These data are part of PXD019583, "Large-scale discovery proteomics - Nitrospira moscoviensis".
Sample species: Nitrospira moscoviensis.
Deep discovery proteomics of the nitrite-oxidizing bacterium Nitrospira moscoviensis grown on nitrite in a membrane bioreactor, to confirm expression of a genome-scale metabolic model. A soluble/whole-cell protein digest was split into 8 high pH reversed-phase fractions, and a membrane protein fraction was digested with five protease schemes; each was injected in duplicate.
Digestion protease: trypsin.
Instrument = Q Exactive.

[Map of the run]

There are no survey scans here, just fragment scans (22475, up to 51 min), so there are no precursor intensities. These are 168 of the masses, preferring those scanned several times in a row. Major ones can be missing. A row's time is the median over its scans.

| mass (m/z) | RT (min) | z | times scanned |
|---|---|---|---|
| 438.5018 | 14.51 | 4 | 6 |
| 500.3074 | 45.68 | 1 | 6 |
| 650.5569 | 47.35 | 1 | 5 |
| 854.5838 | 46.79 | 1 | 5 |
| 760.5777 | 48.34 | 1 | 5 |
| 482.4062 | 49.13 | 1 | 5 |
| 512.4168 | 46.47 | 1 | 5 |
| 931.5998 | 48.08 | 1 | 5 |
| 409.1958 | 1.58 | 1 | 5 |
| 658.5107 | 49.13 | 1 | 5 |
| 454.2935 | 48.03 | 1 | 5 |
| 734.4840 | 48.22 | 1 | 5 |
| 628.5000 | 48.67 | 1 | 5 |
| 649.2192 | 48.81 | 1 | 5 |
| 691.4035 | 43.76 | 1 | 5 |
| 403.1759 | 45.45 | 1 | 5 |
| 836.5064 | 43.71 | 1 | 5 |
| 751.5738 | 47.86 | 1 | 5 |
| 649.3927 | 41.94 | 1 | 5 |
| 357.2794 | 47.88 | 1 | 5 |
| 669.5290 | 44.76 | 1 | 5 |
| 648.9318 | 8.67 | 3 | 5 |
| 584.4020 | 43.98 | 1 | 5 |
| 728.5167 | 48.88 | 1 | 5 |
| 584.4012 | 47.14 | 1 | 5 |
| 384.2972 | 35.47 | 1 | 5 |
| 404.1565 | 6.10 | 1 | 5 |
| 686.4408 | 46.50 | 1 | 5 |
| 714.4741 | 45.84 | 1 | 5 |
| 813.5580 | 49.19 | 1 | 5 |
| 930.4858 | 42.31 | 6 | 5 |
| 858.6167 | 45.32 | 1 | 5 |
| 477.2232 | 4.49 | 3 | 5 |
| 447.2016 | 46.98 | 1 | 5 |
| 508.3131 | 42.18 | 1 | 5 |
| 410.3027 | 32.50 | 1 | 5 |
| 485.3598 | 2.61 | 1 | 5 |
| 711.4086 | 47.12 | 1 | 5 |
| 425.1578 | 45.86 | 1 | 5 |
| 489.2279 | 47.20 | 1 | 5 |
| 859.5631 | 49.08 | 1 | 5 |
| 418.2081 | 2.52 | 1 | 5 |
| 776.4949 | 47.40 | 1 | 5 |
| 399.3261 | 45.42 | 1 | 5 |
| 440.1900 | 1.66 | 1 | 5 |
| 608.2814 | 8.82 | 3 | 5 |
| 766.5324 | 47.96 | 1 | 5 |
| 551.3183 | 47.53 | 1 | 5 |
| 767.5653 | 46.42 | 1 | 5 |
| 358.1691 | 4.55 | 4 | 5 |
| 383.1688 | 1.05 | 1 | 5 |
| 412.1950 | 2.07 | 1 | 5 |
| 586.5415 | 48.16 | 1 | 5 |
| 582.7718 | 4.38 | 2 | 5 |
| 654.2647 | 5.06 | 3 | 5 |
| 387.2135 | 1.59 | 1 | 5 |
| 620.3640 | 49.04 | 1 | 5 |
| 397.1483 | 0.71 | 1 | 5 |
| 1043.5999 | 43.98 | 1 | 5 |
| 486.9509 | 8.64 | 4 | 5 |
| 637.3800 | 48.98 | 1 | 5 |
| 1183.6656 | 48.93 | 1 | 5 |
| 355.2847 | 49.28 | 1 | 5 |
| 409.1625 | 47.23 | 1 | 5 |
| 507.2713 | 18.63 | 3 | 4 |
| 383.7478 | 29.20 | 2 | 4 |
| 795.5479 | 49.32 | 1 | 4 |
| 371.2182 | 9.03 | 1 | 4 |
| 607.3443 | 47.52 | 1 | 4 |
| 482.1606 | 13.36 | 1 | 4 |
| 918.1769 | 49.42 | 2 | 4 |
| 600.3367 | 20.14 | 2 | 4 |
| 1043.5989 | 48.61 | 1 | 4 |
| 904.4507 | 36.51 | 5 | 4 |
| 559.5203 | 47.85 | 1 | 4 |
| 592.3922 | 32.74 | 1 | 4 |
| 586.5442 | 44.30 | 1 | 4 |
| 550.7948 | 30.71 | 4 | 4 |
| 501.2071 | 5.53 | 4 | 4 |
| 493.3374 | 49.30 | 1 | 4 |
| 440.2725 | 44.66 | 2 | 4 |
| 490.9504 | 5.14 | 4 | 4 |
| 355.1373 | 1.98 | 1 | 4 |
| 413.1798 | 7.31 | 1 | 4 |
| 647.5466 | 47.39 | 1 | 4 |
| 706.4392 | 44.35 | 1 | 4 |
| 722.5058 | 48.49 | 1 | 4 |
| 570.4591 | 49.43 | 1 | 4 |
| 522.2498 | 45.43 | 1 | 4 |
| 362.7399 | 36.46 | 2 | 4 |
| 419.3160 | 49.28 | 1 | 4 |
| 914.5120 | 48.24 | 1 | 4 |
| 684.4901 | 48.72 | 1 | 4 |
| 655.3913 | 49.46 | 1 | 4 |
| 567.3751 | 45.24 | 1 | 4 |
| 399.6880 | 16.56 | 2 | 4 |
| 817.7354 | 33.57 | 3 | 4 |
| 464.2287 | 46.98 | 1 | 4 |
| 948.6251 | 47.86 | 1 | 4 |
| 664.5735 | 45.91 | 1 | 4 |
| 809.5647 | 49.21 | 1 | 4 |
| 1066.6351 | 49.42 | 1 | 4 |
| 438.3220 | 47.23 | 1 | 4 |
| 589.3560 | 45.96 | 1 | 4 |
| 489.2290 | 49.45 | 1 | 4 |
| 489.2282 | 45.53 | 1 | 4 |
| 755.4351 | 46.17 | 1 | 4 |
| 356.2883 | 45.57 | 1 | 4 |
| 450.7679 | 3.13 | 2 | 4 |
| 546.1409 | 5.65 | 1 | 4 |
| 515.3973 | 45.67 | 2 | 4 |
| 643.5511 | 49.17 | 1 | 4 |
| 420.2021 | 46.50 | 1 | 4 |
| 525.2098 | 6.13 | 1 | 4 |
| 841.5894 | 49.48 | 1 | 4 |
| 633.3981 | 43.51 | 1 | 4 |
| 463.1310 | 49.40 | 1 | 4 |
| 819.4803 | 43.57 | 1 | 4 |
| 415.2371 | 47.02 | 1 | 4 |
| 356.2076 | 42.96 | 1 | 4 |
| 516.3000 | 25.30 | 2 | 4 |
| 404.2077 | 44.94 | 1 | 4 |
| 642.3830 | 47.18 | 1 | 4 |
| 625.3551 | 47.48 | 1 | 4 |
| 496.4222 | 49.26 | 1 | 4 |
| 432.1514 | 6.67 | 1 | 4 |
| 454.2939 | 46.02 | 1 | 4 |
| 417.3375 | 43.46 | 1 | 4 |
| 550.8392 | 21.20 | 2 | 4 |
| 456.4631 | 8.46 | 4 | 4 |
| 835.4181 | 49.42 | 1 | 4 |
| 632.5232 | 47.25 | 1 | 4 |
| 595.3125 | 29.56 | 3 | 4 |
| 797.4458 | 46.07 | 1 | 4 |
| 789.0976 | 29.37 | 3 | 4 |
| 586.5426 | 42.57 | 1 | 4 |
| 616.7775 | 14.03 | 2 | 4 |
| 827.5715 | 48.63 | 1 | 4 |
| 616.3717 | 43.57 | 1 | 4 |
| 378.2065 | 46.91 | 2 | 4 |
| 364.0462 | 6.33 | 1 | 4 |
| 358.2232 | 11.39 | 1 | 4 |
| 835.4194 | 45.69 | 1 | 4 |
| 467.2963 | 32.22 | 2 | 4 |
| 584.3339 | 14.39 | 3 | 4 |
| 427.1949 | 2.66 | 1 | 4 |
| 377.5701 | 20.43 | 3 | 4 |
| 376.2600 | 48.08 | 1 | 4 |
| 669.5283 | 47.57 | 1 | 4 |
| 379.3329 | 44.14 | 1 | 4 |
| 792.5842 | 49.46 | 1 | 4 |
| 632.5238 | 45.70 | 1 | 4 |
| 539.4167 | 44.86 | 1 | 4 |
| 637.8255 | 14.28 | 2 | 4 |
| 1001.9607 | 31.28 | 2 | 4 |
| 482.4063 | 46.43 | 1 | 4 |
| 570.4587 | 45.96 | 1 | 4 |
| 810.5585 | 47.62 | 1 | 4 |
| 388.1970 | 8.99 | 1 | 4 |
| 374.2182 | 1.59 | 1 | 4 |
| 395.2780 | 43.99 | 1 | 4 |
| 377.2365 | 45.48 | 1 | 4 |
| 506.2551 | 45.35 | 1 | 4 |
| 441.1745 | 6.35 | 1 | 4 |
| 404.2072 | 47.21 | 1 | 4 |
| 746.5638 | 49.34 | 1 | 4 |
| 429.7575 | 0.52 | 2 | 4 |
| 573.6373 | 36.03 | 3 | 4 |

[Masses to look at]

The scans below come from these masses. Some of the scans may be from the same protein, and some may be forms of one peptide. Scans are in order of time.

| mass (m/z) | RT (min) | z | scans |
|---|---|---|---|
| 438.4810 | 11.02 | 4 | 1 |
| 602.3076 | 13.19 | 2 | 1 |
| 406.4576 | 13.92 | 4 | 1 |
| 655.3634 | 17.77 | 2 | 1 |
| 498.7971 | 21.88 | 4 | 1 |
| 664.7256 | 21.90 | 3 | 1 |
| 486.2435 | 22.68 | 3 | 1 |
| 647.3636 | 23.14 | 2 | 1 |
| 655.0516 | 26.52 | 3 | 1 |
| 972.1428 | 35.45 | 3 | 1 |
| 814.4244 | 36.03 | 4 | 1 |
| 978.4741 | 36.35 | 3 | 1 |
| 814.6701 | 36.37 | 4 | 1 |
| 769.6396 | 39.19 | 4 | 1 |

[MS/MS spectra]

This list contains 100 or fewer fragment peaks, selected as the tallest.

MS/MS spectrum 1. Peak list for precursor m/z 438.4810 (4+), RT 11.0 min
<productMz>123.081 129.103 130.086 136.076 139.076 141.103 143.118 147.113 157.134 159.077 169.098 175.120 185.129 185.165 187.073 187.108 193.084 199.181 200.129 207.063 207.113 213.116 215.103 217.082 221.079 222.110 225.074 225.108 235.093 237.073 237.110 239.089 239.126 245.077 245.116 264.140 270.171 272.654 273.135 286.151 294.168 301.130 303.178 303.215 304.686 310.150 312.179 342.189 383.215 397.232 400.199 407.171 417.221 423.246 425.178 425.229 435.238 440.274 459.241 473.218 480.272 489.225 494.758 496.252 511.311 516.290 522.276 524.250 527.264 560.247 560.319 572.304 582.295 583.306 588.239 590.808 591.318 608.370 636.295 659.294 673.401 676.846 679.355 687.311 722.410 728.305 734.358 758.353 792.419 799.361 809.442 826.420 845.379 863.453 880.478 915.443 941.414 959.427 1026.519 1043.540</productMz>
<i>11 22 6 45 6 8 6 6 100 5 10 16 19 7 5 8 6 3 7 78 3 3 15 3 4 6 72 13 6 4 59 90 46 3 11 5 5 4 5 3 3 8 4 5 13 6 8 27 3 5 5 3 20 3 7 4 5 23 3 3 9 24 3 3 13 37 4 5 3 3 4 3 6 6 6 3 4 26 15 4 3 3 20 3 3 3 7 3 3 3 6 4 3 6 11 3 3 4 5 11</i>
Peptide candidates:
* AIVDATHYASNPAHRK (prob. 99%)
Protein: Putative nitrate ABC transporter, nitrate binding protein NrtA (NITMOv2_1271, A0A0K2GA00)
Annotated peaks: {"157.134": "a2", "136.076": "imm Y", "608.370": "y5", "440.274": "y3", "129.103": "y1-H2O", "185.129": "b2", "304.686": "y5++", "511.311": "y4", "880.478": "y8", "1043.540": "y9", "425.178": "internal-DATH", "734.358": "y13++", "582.295": "y10-NH3++", "809.442": "y7", "310.150": "internal-ATH", "130.086": "y1-NH3", "863.453": "y8-NH3", "147.113": "y1", "1026.519": "y9-NH3", "303.215": "y2", "522.276": "y9++", "473.218": "internal-ATHY", "792.419": "y7-NH3", "423.246": "y3-NH3", "294.168": "y8+++", "590.808": "y10++", "676.846": "y12++", "722.410": "y6"}
Another precursor seems to contribute: RANM(+15.99)FYVNQR (3+, m/z 438.88): y1 175.120, y2 303.178, b3 342.189, y3 417.221, b4 489.225, y4 516.290, b5 636.295, y5 679.355, b6 799.361, y6 826.420

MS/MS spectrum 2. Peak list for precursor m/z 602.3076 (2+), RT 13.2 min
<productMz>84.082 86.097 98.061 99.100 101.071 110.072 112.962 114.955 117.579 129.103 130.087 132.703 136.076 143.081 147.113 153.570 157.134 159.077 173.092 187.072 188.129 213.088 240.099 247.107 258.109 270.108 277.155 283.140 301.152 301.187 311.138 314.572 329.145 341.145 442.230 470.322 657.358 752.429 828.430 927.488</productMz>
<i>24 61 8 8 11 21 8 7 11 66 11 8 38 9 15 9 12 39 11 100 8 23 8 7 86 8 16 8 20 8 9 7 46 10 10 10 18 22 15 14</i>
Peptide candidates: not identified

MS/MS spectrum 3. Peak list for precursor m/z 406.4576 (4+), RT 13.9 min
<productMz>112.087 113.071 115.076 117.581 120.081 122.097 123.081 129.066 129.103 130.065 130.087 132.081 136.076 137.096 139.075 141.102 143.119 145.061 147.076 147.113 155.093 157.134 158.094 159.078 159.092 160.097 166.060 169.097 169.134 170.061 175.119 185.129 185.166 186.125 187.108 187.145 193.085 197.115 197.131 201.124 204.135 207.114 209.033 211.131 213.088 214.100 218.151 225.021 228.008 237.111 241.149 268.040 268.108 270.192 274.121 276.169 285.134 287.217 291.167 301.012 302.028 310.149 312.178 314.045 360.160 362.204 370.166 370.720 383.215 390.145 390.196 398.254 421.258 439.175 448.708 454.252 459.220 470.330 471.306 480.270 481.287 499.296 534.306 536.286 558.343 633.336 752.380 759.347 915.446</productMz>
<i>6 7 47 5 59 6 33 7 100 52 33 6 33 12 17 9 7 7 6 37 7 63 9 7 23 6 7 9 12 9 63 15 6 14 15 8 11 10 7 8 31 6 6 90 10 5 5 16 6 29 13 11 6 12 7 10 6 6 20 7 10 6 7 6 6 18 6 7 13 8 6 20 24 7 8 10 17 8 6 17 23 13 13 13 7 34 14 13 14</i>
Compared with scan 1, this peptide measures about 128.09 Da lighter. Shared peaks include scan 1's b2. Shifted by that mass: scan 1's y2 to 175.119 (y1 here), y3 to 312.178 (y2 here), y4 to 383.215 (y3 here), y5 to 480.270 (y4 here), y8 to 752.380 (y7 here).
Peptide candidates:
* AIVDATHYASNPAHR (prob. 99%)
Protein: Putative nitrate ABC transporter, nitrate binding protein NrtA (NITMOv2_1271, A0A0K2GA00)
Annotated peaks: {"157.134": "a2", "175.119": "y1", "136.076": "imm Y", "480.270": "y4", "185.129": "b2", "752.380": "y7", "915.446": "y8", "383.215": "y3", "158.094": "y1-NH3", "312.178": "y2", "112.087": "imm R-NH3"}

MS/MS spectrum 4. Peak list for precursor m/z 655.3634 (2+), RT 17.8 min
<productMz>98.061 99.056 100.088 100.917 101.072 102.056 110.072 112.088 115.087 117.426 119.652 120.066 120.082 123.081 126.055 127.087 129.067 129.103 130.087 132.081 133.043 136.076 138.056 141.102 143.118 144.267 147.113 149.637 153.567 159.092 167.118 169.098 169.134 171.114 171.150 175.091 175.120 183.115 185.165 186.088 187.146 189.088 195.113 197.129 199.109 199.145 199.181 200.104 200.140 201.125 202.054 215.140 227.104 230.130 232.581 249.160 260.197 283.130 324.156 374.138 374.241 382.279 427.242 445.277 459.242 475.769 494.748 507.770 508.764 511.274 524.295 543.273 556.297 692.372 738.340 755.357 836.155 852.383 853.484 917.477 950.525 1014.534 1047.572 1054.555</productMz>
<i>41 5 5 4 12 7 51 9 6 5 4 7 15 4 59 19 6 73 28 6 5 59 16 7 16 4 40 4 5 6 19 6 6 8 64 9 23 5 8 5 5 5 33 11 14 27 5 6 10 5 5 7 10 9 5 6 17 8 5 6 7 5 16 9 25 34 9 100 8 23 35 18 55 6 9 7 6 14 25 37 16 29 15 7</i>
Peptide candidates:
* VVPPPEM(+15.99)VANLK (prob. 99%)
Protein: Putative nitrate ABC transporter, nitrate binding protein NrtA (NITMOv2_1271, A0A0K2GA00)
Annotated peaks: {"507.770": "y9++", "129.103": "y1-H2O", "171.150": "a2", "556.297": "y10++", "147.113": "y1", "917.477": "y8", "524.295": "y10-CH4SO++", "475.769": "y9-CH4SO++", "1014.534": "y9", "130.087": "y1-NH3", "199.145": "b2", "459.242": "y8++", "853.484": "y8-CH4SO", "260.197": "y2", "427.242": "y8-CH4SO++", "445.277": "y4", "374.241": "y3", "102.056": "imm E", "374.138": "internal-PEM(+15.99)", "324.156": "internal-PPE"}

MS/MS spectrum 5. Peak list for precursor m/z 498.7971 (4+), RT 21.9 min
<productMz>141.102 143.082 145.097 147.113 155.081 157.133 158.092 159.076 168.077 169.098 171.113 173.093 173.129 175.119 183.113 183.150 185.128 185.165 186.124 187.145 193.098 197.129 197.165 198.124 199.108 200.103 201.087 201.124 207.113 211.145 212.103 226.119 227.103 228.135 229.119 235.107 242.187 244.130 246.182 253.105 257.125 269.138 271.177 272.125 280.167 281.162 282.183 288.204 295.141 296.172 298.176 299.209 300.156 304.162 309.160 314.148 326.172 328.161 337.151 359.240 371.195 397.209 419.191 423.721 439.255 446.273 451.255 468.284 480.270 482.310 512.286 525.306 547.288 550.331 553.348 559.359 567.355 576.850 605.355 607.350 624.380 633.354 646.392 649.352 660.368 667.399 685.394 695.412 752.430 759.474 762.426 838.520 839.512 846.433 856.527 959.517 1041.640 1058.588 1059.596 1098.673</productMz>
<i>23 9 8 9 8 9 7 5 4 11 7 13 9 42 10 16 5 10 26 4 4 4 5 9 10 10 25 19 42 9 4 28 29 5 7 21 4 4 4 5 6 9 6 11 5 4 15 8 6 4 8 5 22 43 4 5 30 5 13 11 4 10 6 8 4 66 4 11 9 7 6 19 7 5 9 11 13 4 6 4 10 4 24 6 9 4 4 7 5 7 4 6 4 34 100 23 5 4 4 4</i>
Peptide candidates:
* (+57.02)-KLPEVAGAQGKPLSISALR (prob. 75%)
* K(+57.02)LPEVAGAQGKPLSISALR (prob. 15%)
Protein: Uncharacterized protein (NITMOv2_4475, A0A0K2GIZ3)
Annotated peaks, taking the likeliest candidate: {"856.527": "y8", "446.273": "y4", "175.119": "y1", "326.172": "internal-PEV", "186.124": "b1", "646.392": "y6", "141.102": "b2-H2O++", "300.156": "internal-EVA", "525.306": "b4", "282.183": "b2-NH3", "359.240": "y3", "559.359": "y5", "200.103": "internal-AGA", "624.380": "b5", "397.209": "internal-PEVA", "298.176": "internal-PLS", "288.204": "y2", "158.092": "y1-NH3", "695.412": "b6", "759.474": "y7", "271.177": "y2-NH3", "838.520": "y8-H2O", "257.125": "internal-GAQ", "228.135": "internal-VAG", "280.167": "internal-PLS-H2O", "299.209": "b2", "328.161": "internal-AGAQ", "1041.640": "y10", "752.430": "b7", "314.148": "internal-GAQG", "607.350": "b5-NH3", "439.255": "internal-LPEV", "839.512": "y8-NH3"}

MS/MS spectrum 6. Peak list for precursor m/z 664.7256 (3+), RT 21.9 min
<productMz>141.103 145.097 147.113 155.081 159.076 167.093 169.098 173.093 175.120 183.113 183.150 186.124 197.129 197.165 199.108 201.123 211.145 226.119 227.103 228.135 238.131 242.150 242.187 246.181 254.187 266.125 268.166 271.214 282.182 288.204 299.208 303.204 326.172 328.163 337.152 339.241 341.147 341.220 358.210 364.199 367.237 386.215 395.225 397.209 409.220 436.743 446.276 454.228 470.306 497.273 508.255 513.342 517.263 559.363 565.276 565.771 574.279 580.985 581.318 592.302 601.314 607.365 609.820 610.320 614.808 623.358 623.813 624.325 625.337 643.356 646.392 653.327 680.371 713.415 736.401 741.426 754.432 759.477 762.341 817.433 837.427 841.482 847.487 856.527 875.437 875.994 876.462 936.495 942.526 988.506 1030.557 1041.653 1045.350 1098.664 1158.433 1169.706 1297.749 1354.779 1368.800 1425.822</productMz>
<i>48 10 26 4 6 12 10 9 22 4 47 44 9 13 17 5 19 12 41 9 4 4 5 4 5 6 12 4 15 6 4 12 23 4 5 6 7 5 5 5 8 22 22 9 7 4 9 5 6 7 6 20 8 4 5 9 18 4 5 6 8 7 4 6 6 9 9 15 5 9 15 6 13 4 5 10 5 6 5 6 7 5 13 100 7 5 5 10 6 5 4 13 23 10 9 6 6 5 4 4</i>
Peptide candidates:
* K(+57.02)LPEVAGAQGKPLSISALR (prob. 50%)
* (+57.02)-KLPEVAGAQGKPLSISALR (prob. 20%)
Protein: Uncharacterized protein (NITMOv2_4475, A0A0K2GIZ3), if the peptide is right
Annotated peaks, taking the likeliest candidate: {"856.527": "y8", "141.103": "b2-H2O++", "326.172": "internal-PEV", "175.120": "y1", "282.182": "b2-NH3", "646.392": "y6", "1041.653": "y10", "847.487": "y17++", "446.276": "y4", "397.209": "internal-PEVA", "228.135": "internal-VAG", "1297.749": "y13", "759.477": "y7", "1169.706": "y11", "339.241": "internal-KPL", "288.204": "y2", "454.228": "internal-PEVAG", "559.363": "y5", "271.214": "a2", "299.208": "b2", "1368.800": "y14", "328.163": "internal-AGAQ"}

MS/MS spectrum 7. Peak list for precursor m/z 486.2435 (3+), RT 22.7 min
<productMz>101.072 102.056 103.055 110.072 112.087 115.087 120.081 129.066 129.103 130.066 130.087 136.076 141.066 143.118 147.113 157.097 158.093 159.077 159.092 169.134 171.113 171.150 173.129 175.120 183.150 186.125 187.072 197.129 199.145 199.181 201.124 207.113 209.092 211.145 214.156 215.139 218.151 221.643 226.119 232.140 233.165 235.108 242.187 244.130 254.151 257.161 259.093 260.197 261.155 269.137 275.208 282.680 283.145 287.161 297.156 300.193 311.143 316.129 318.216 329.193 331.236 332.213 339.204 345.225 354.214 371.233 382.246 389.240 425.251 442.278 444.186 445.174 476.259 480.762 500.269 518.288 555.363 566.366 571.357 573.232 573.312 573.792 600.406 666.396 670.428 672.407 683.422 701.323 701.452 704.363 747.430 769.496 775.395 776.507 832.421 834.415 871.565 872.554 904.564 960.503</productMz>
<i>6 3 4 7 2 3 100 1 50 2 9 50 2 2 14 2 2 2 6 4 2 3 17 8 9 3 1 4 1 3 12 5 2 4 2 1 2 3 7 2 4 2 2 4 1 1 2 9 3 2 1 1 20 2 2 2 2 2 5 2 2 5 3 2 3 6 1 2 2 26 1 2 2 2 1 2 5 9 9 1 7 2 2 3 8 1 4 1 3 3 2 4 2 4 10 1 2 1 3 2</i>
Peptide candidates:
* FYADKGAWEELK (prob. 99%)
Protein: Uncharacterized protein (NITMOv2_4475, A0A0K2GIZ3)
Annotated peaks: {"120.081": "imm F", "129.103": "y1-H2O", "136.076": "imm Y", "283.145": "a2", "147.113": "y1", "832.421": "y7", "130.087": "y1-NH3", "260.197": "y2", "101.072": "internal-GA-CO", "159.092": "imm W", "371.233": "y3-H2O", "207.113": "internal-YA-CO", "244.130": "internal-DK", "704.363": "y5", "186.125": "internal-KG", "102.056": "imm E", "518.288": "y4", "311.143": "b2", "480.762": "y8++", "445.174": "internal-WEE", "389.240": "y3", "159.077": "internal-AD-CO", "775.395": "y6", "573.792": "y10++", "235.108": "internal-YA", "259.093": "internal-EE", "242.187": "y2-H2O", "316.129": "internal-WE", "500.269": "y4-H2O", "257.161": "internal-KGA", "187.072": "internal-AD", "129.066": "internal-GA", "444.186": "internal-GAWE"}
Another precursor seems to contribute: LGAKPVPIQIPIGR (3+, m/z 486.98): b2 171.113, y1 175.120, y2 232.140, y3 345.225, y4 442.278, y5 555.363, b6 566.366, y6 683.422, b8 776.507, b9 904.564

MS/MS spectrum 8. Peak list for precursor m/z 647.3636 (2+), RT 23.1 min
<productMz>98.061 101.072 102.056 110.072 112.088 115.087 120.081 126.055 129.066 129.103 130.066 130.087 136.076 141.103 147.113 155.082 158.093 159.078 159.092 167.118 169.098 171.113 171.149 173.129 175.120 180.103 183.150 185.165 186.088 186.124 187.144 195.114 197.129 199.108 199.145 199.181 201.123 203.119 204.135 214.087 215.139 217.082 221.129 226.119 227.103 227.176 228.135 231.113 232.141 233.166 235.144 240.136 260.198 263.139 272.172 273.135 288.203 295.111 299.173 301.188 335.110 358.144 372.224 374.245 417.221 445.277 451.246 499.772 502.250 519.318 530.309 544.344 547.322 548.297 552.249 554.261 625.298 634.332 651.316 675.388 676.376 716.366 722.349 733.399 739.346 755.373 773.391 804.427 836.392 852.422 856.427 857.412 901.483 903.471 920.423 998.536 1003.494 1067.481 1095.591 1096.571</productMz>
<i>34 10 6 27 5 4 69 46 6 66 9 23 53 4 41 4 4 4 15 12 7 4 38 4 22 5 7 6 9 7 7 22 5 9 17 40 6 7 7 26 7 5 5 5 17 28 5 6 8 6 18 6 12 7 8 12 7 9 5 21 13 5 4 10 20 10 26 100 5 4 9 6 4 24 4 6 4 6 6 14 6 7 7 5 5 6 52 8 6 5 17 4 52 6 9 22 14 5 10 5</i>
Relative to scan 4, this peptide measures about 16.00 Da lighter. Shared peaks include that scan's b2, y1, y2, y3 and y4. Shifted by that mass, divided by the ion's charge: scan 4's y8 to 901.483, y8++ to 451.246, y9 to 998.536, y9++ to 499.772, y10++ to 548.297.
Peptide candidates:
* VVPPPEMVANLK (prob. 90%)
Protein: Putative nitrate ABC transporter, nitrate binding protein NrtA (NITMOv2_1271, A0A0K2GA00)
Annotated peaks: {"499.772": "y9++", "129.103": "y1-H2O", "901.483": "y8", "147.113": "y1", "171.149": "a2", "451.246": "y8++", "548.297": "y10++", "130.087": "y1-NH3", "998.536": "y9", "199.145": "b2", "675.388": "y6", "260.198": "y2", "445.277": "y4", "1095.591": "y10", "374.245": "y3", "804.427": "y7", "544.344": "y5", "102.056": "imm E", "651.316": "internal-PPPEMV", "299.173": "internal-ANL", "358.144": "internal-PEM", "552.249": "internal-PPPEM"}
Another precursor seems to contribute: LLFM(+15.99)GGEIGQGR (2+, m/z 647.34): y1 175.120, b2 227.176, y2 232.141, y4 417.221, y5 530.309, y7 716.366, y8 773.391, y9 920.423

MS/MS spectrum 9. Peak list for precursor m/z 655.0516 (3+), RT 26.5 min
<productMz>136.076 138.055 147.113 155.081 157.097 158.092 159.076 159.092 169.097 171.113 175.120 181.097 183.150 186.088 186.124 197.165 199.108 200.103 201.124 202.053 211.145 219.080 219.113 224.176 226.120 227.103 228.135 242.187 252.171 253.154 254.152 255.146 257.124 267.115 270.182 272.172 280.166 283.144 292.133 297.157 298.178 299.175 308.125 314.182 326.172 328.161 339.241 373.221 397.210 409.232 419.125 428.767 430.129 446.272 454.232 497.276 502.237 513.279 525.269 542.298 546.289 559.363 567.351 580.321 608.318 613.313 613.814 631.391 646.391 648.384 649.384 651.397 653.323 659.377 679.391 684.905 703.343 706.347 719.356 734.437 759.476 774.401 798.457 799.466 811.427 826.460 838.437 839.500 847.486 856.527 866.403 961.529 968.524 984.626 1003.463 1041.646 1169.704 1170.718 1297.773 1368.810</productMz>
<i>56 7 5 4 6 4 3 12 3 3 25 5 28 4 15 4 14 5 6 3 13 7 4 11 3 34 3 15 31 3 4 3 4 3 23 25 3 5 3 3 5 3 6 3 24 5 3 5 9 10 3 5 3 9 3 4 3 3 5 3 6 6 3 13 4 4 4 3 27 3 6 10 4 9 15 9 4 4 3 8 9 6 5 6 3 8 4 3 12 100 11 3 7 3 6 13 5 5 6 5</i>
Peptide candidates:
* (+27.99)-KLPEVAGAQGKPLSISALR (prob. 80%)
* K(+27.99)LPEVAGAQGKPLSISALR (prob. 10%)
Protein: Uncharacterized protein (NITMOv2_4475, A0A0K2GIZ3)
Annotated peaks, taking the likeliest candidate: {"856.527": "y8", "252.171": "b2-H2O", "646.391": "y6", "175.120": "y1", "326.172": "internal-PEV", "270.182": "b2", "242.187": "a2", "1041.646": "y10", "847.486": "y17++", "759.476": "y7", "446.272": "y4", "684.905": "y14++", "397.210": "internal-PEVA", "659.377": "b13++", "734.437": "y15++", "157.097": "b1", "1297.773": "y13", "559.363": "y5", "649.384": "y13++", "525.269": "internal-PEVAGA", "428.767": "y8++", "200.103": "internal-AGA", "1368.810": "y14", "298.178": "b5++", "328.161": "internal-AGAQ", "1169.704": "y11", "257.124": "internal-GAQ", "158.092": "y1-NH3", "839.500": "y8-NH3", "228.135": "internal-VAG", "454.232": "internal-PEVAG", "253.154": "b2-NH3", "984.626": "y9", "299.175": "internal-VAGA", "314.182": "internal-QGK", "339.241": "a3"}

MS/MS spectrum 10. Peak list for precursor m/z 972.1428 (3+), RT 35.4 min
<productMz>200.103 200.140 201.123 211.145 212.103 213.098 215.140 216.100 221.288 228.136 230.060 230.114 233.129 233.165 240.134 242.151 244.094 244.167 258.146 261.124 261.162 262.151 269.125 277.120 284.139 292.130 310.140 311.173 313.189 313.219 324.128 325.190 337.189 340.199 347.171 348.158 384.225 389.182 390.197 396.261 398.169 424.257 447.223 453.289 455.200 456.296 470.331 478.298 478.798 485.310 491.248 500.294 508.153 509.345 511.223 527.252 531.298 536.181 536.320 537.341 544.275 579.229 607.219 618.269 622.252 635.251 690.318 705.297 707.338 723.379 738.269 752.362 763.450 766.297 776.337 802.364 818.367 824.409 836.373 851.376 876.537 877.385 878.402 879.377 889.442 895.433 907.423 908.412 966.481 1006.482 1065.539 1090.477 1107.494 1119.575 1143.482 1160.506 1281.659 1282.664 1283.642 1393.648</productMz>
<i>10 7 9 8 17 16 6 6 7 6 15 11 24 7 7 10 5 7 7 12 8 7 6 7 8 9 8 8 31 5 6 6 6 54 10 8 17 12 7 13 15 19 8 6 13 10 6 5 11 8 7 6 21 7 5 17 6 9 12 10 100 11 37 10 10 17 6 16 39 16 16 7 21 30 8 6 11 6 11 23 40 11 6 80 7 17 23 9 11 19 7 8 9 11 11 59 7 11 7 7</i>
Peptide candidates:
* M(+15.99)QYD(-18.01)VMIPGGKPVGGLIPWTASYNQGH (prob. 40%)
Protein: Uncharacterized protein (NITMOv2_4475, A0A0K2GIZ3), if the peptide is right
Annotated peaks: {"879.377": "b7", "1160.506": "y10", "340.199": "internal-PGGK", "766.297": "b6", "851.376": "a7", "424.257": "internal-PVGGL", "212.103": "b2-CH4SO", "635.251": "b5", "213.098": "y2", "705.297": "y6", "455.200": "y4", "536.320": "internal-PGGKPV", "877.385": "y8", "966.481": "precursor-NH3+++", "1143.482": "y10-NH3", "537.341": "internal-PVGGLI", "618.269": "y5", "536.181": "b4", "1090.477": "b10", "776.337": "y7", "311.173": "internal-PVGG", "325.190": "internal-IPGG", "324.128": "y3-NH3", "228.136": "internal-GGL"}

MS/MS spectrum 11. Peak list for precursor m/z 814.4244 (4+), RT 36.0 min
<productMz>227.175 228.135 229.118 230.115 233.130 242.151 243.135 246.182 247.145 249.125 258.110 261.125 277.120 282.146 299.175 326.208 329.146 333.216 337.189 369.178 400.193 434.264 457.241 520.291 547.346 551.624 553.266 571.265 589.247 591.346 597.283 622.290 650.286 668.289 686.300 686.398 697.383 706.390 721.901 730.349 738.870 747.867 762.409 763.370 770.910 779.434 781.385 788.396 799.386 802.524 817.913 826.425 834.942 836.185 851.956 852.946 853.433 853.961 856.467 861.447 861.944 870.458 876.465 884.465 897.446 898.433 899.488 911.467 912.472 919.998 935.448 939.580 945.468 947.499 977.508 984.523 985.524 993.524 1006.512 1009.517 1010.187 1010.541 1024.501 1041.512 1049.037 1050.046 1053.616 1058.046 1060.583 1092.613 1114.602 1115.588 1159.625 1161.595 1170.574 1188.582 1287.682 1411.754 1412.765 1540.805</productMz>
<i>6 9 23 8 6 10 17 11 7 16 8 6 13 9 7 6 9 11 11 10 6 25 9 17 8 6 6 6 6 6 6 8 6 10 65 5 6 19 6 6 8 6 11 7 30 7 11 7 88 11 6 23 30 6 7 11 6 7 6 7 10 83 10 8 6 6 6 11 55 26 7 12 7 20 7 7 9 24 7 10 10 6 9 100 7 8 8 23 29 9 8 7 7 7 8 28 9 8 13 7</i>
Peptide candidates:
* EVPPSSTTDLIEFVAQETEQNHRVITSVK (prob. 99%)
Protein: Uncharacterized protein (NITMOv2_4475, A0A0K2GIZ3)
Annotated peaks: {"799.386": "b8", "870.458": "y15++", "834.942": "y14++", "770.910": "y13++", "919.998": "y16++", "434.264": "y4", "993.524": "y17++", "826.425": "y14-NH3++", "229.118": "b2", "1058.046": "y18++", "706.390": "y12++", "243.135": "internal-IE", "249.125": "internal-EF-CO", "277.120": "internal-EF", "1412.765": "y12 isotope", "939.580": "y8", "911.467": "y16-NH3++", "333.216": "y3", "802.524": "y7", "246.182": "y2", "762.409": "y13-NH3++", "781.385": "b8-H2O", "861.944": "y15-NH3++", "1009.517": "y27+++", "369.178": "internal-PPSS", "282.146": "internal-PPS", "329.146": "internal-AQE", "1114.602": "y19++", "547.346": "y5", "258.110": "internal-QE", "230.115": "internal-QE-CO", "1053.616": "y9", "1411.754": "y12", "861.447": "y15-H2O++", "1049.037": "y18-H2O++", "1540.805": "y13", "247.145": "internal-FV", "984.523": "y17-H2O++", "299.175": "internal-VAQ", "589.247": "internal-PSSTTD", "227.175": "internal-LI", "697.383": "y12-H2O++", "597.283": "b6", "591.346": "y10++"}

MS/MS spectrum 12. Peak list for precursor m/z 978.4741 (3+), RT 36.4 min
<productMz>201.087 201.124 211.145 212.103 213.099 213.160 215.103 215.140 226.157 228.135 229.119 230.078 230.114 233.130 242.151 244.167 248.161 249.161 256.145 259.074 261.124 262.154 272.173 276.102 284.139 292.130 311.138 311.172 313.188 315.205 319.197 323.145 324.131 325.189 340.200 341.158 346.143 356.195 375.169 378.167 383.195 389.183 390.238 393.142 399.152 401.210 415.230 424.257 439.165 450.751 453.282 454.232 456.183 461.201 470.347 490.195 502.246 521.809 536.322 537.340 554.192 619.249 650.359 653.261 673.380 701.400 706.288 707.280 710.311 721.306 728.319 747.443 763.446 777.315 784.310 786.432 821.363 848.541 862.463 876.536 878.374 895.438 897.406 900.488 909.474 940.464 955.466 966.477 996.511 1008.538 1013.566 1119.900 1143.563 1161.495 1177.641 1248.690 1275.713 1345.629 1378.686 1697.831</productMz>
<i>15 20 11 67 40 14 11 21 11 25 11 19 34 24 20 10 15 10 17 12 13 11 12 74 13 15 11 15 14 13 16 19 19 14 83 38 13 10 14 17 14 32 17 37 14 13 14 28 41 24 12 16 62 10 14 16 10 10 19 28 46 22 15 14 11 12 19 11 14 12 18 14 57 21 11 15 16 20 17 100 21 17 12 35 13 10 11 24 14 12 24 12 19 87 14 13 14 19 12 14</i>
Peptide candidates:
* M(+15.99)QYDVMIPGGKPVGGLIPWTASYN(+0.98)QGH (prob. 99%)
Protein: Uncharacterized protein (NITMOv2_4475, A0A0K2GIZ3)
Annotated peaks: {"1161.495": "y10", "340.200": "internal-PGGK", "276.102": "b2", "212.103": "b2-CH4SO", "456.183": "y4", "554.192": "b4", "439.165": "b3", "213.099": "y2", "341.158": "y3", "424.257": "internal-PVGGL", "537.340": "internal-PVGGLI", "228.135": "internal-GGL", "619.249": "y5", "777.315": "y7", "878.374": "y8", "536.322": "internal-PGGKPV", "323.145": "y3-H2O", "324.131": "y3-NH3", "378.167": "internal-YDV", "490.195": "b4-CH4SO", "311.172": "internal-PVGG", "1697.831": "y16", "653.261": "b5", "325.189": "internal-IPGG", "375.169": "b3-CH4SO", "346.143": "internal-DVM", "259.074": "b2-NH3", "784.310": "b6"}

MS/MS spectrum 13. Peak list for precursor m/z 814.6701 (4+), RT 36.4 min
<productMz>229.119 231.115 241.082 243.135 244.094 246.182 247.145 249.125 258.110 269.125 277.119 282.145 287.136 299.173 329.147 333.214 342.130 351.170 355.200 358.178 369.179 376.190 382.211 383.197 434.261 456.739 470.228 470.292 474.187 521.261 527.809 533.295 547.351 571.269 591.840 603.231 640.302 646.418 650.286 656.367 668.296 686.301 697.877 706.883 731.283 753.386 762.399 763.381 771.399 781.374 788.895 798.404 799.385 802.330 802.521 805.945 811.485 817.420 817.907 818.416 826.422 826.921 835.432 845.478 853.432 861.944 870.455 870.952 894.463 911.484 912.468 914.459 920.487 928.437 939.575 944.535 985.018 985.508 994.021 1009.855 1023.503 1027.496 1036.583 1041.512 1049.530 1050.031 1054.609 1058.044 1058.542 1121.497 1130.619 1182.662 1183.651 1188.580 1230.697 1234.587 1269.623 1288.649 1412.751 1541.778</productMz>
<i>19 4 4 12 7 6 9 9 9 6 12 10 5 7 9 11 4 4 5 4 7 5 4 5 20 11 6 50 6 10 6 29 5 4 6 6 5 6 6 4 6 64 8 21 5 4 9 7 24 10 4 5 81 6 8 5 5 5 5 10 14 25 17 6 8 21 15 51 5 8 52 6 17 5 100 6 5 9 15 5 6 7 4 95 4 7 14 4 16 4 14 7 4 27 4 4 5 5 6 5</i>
Relative to scan 11, this peptide measures about 0.98 Da heavier. Shared peaks include that scan's b2, b8, y2, y3, y4, y5, y7 and y8. Shifted by that mass, divided by the ion's charge: scan 11's y9 to 1054.609, y10++ to 591.840, y12 to 1412.751, y12++ to 706.883, y13 to 1541.778.
Peptide candidates:
* EVPPSSTTDLIEFVAQETEQN(+0.98)HRVITSVK (prob. 98%)
Protein: Uncharacterized protein (NITMOv2_4475, A0A0K2GIZ3)
Annotated peaks: {"939.575": "y8", "799.385": "b8", "870.952": "y15++", "470.292": "y8++", "826.921": "y14-NH3++", "771.399": "y13++", "706.883": "y12++", "861.944": "y15-H2O++", "434.261": "y4", "229.119": "b2", "920.487": "y16++", "835.432": "y14++", "1058.542": "y18++", "994.021": "y17++", "826.422": "y14-H2O++", "1054.609": "y9", "277.119": "internal-EF", "243.135": "internal-IE", "333.214": "y3", "781.374": "b8-H2O", "282.145": "internal-PPS", "247.145": "internal-FV", "249.125": "internal-EF-CO", "258.110": "internal-QE", "762.399": "y13-H2O++", "985.508": "y17-NH3++", "329.147": "internal-AQE", "911.484": "y16-H2O++", "802.521": "y7", "853.432": "y22+++", "697.877": "y12-H2O++", "299.173": "internal-VAQ", "1050.031": "y18-NH3++", "1027.496": "b10", "369.179": "internal-PPSS", "1182.662": "y10", "244.094": "internal-QN(+0.98)", "246.182": "y2", "591.840": "y10++", "646.418": "y6", "474.187": "internal-TEQN(+0.98)", "527.809": "y9++", "1412.751": "y12", "470.228": "internal-PPSST", "547.351": "y5", "1269.623": "b12", "1541.778": "y13", "376.190": "internal-EFV", "985.018": "y17-H2O++", "1009.855": "y27+++", "358.178": "internal-EFV-H2O", "656.367": "y11++", "1049.530": "y18-H2O++", "1036.583": "y9-H2O"}

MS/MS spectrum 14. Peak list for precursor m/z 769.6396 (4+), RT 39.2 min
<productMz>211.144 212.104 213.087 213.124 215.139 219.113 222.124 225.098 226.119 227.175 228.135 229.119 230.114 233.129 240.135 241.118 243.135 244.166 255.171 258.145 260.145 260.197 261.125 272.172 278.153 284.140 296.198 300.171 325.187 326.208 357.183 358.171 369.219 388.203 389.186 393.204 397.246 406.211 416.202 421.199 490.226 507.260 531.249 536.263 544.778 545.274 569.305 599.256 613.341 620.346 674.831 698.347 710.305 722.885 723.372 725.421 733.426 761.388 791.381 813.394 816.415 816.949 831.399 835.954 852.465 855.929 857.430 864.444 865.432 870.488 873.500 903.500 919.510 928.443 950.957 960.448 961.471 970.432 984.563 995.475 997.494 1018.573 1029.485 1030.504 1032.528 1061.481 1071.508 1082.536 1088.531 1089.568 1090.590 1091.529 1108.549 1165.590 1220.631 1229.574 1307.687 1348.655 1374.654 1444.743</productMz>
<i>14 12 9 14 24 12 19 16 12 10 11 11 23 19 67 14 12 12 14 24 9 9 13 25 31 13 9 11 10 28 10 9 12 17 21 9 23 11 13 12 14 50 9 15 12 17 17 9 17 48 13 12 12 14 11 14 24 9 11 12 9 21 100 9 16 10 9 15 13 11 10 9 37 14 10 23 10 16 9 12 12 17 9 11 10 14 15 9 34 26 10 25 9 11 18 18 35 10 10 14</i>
Peptide candidates:
* KEPSRIDFDPYPWHSMAVWILTQMK (prob. 99%)
Protein: Putative nitrate ABC transporter, nitrate binding protein NrtA (NITMOv2_1271, A0A0K2GA00)
Annotated peaks: {"240.135": "b2-H2O", "507.260": "y4", "620.346": "y5", "919.510": "y7", "1307.687": "y11", "1088.531": "b9", "278.153": "y2", "733.426": "y6", "258.145": "b2", "389.186": "y3-NH3", "569.305": "internal-PSRID", "1018.573": "y8", "388.203": "y3-H2O", "536.263": "b9-NH3++", "864.444": "y14++", "1071.508": "b9-NH3", "241.118": "b2-NH3", "490.226": "y4-NH3", "928.443": "b15++", "1444.743": "y12", "722.885": "y12++", "261.125": "y2-NH3", "674.831": "b11++", "544.778": "b9++", "710.305": "internal-PWHSMA", "421.199": "internal-PWH", "406.211": "y3", "1348.655": "b11", "855.929": "y14-NH3++", "1029.485": "b17++", "260.145": "y2-H2O"}

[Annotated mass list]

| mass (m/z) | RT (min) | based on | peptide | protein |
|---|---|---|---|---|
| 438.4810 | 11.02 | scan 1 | AIVDATHYASNPAHRK | Putative nitrate ABC transporter, nitrate binding protein NrtA (A0A0K2GA00) |
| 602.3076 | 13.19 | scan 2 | not assigned | - |
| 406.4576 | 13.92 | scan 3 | AIVDATHYASNPAHR | Putative nitrate ABC transporter, nitrate binding protein NrtA (A0A0K2GA00) |
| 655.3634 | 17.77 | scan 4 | VVPPPEM(+15.99)VANLK | Putative nitrate ABC transporter, nitrate binding protein NrtA (A0A0K2GA00) |
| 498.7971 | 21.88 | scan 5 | (+57.02)-KLPEVAGAQGKPLSISALR (site uncertain) | Uncharacterized protein (A0A0K2GIZ3) |
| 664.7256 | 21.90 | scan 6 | K(+57.02)LPEVAGAQGKPLSISALR (uncertain) | Uncharacterized protein (A0A0K2GIZ3), if the peptide is right |
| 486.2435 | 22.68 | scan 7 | FYADKGAWEELK | Uncharacterized protein (A0A0K2GIZ3) |
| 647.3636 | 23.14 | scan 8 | VVPPPEMVANLK | Putative nitrate ABC transporter, nitrate binding protein NrtA (A0A0K2GA00) |
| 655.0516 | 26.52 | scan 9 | (+27.99)-KLPEVAGAQGKPLSISALR (site uncertain) | Uncharacterized protein (A0A0K2GIZ3) |
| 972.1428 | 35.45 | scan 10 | M(+15.99)QYD(-18.01)VMIPGGKPVGGLIPWTASYNQGH (only a guess) | Uncharacterized protein (A0A0K2GIZ3), if the peptide is right |
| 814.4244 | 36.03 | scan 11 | EVPPSSTTDLIEFVAQETEQNHRVITSVK | Uncharacterized protein (A0A0K2GIZ3) |
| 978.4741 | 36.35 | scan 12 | M(+15.99)QYDVMIPGGKPVGGLIPWTASYN(+0.98)QGH | Uncharacterized protein (A0A0K2GIZ3) |
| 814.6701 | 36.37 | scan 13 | EVPPSSTTDLIEFVAQETEQN(+0.98)HRVITSVK | Uncharacterized protein (A0A0K2GIZ3) |
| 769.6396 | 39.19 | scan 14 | KEPSRIDFDPYPWHSMAVWILTQMK | Putative nitrate ABC transporter, nitrate binding protein NrtA (A0A0K2GA00) |

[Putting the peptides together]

- Scans 1, 3, 4, 8 and 14: 4 peptides of Putative nitrate ABC transporter, nitrate binding protein NrtA (NITMOv2_1271, A0A0K2GA00). These scans cover residues 243-254, 315-330 and 366-390 of its 458 residues.
- Scans 5, 7, 9, 11, 12 and 13: 4 peptides of Uncharacterized protein (NITMOv2_4475, A0A0K2GIZ3). These scans cover residues 87-98, 112-159 and 192-218 of its 218 residues. Scans 6 and 10 may belong here too.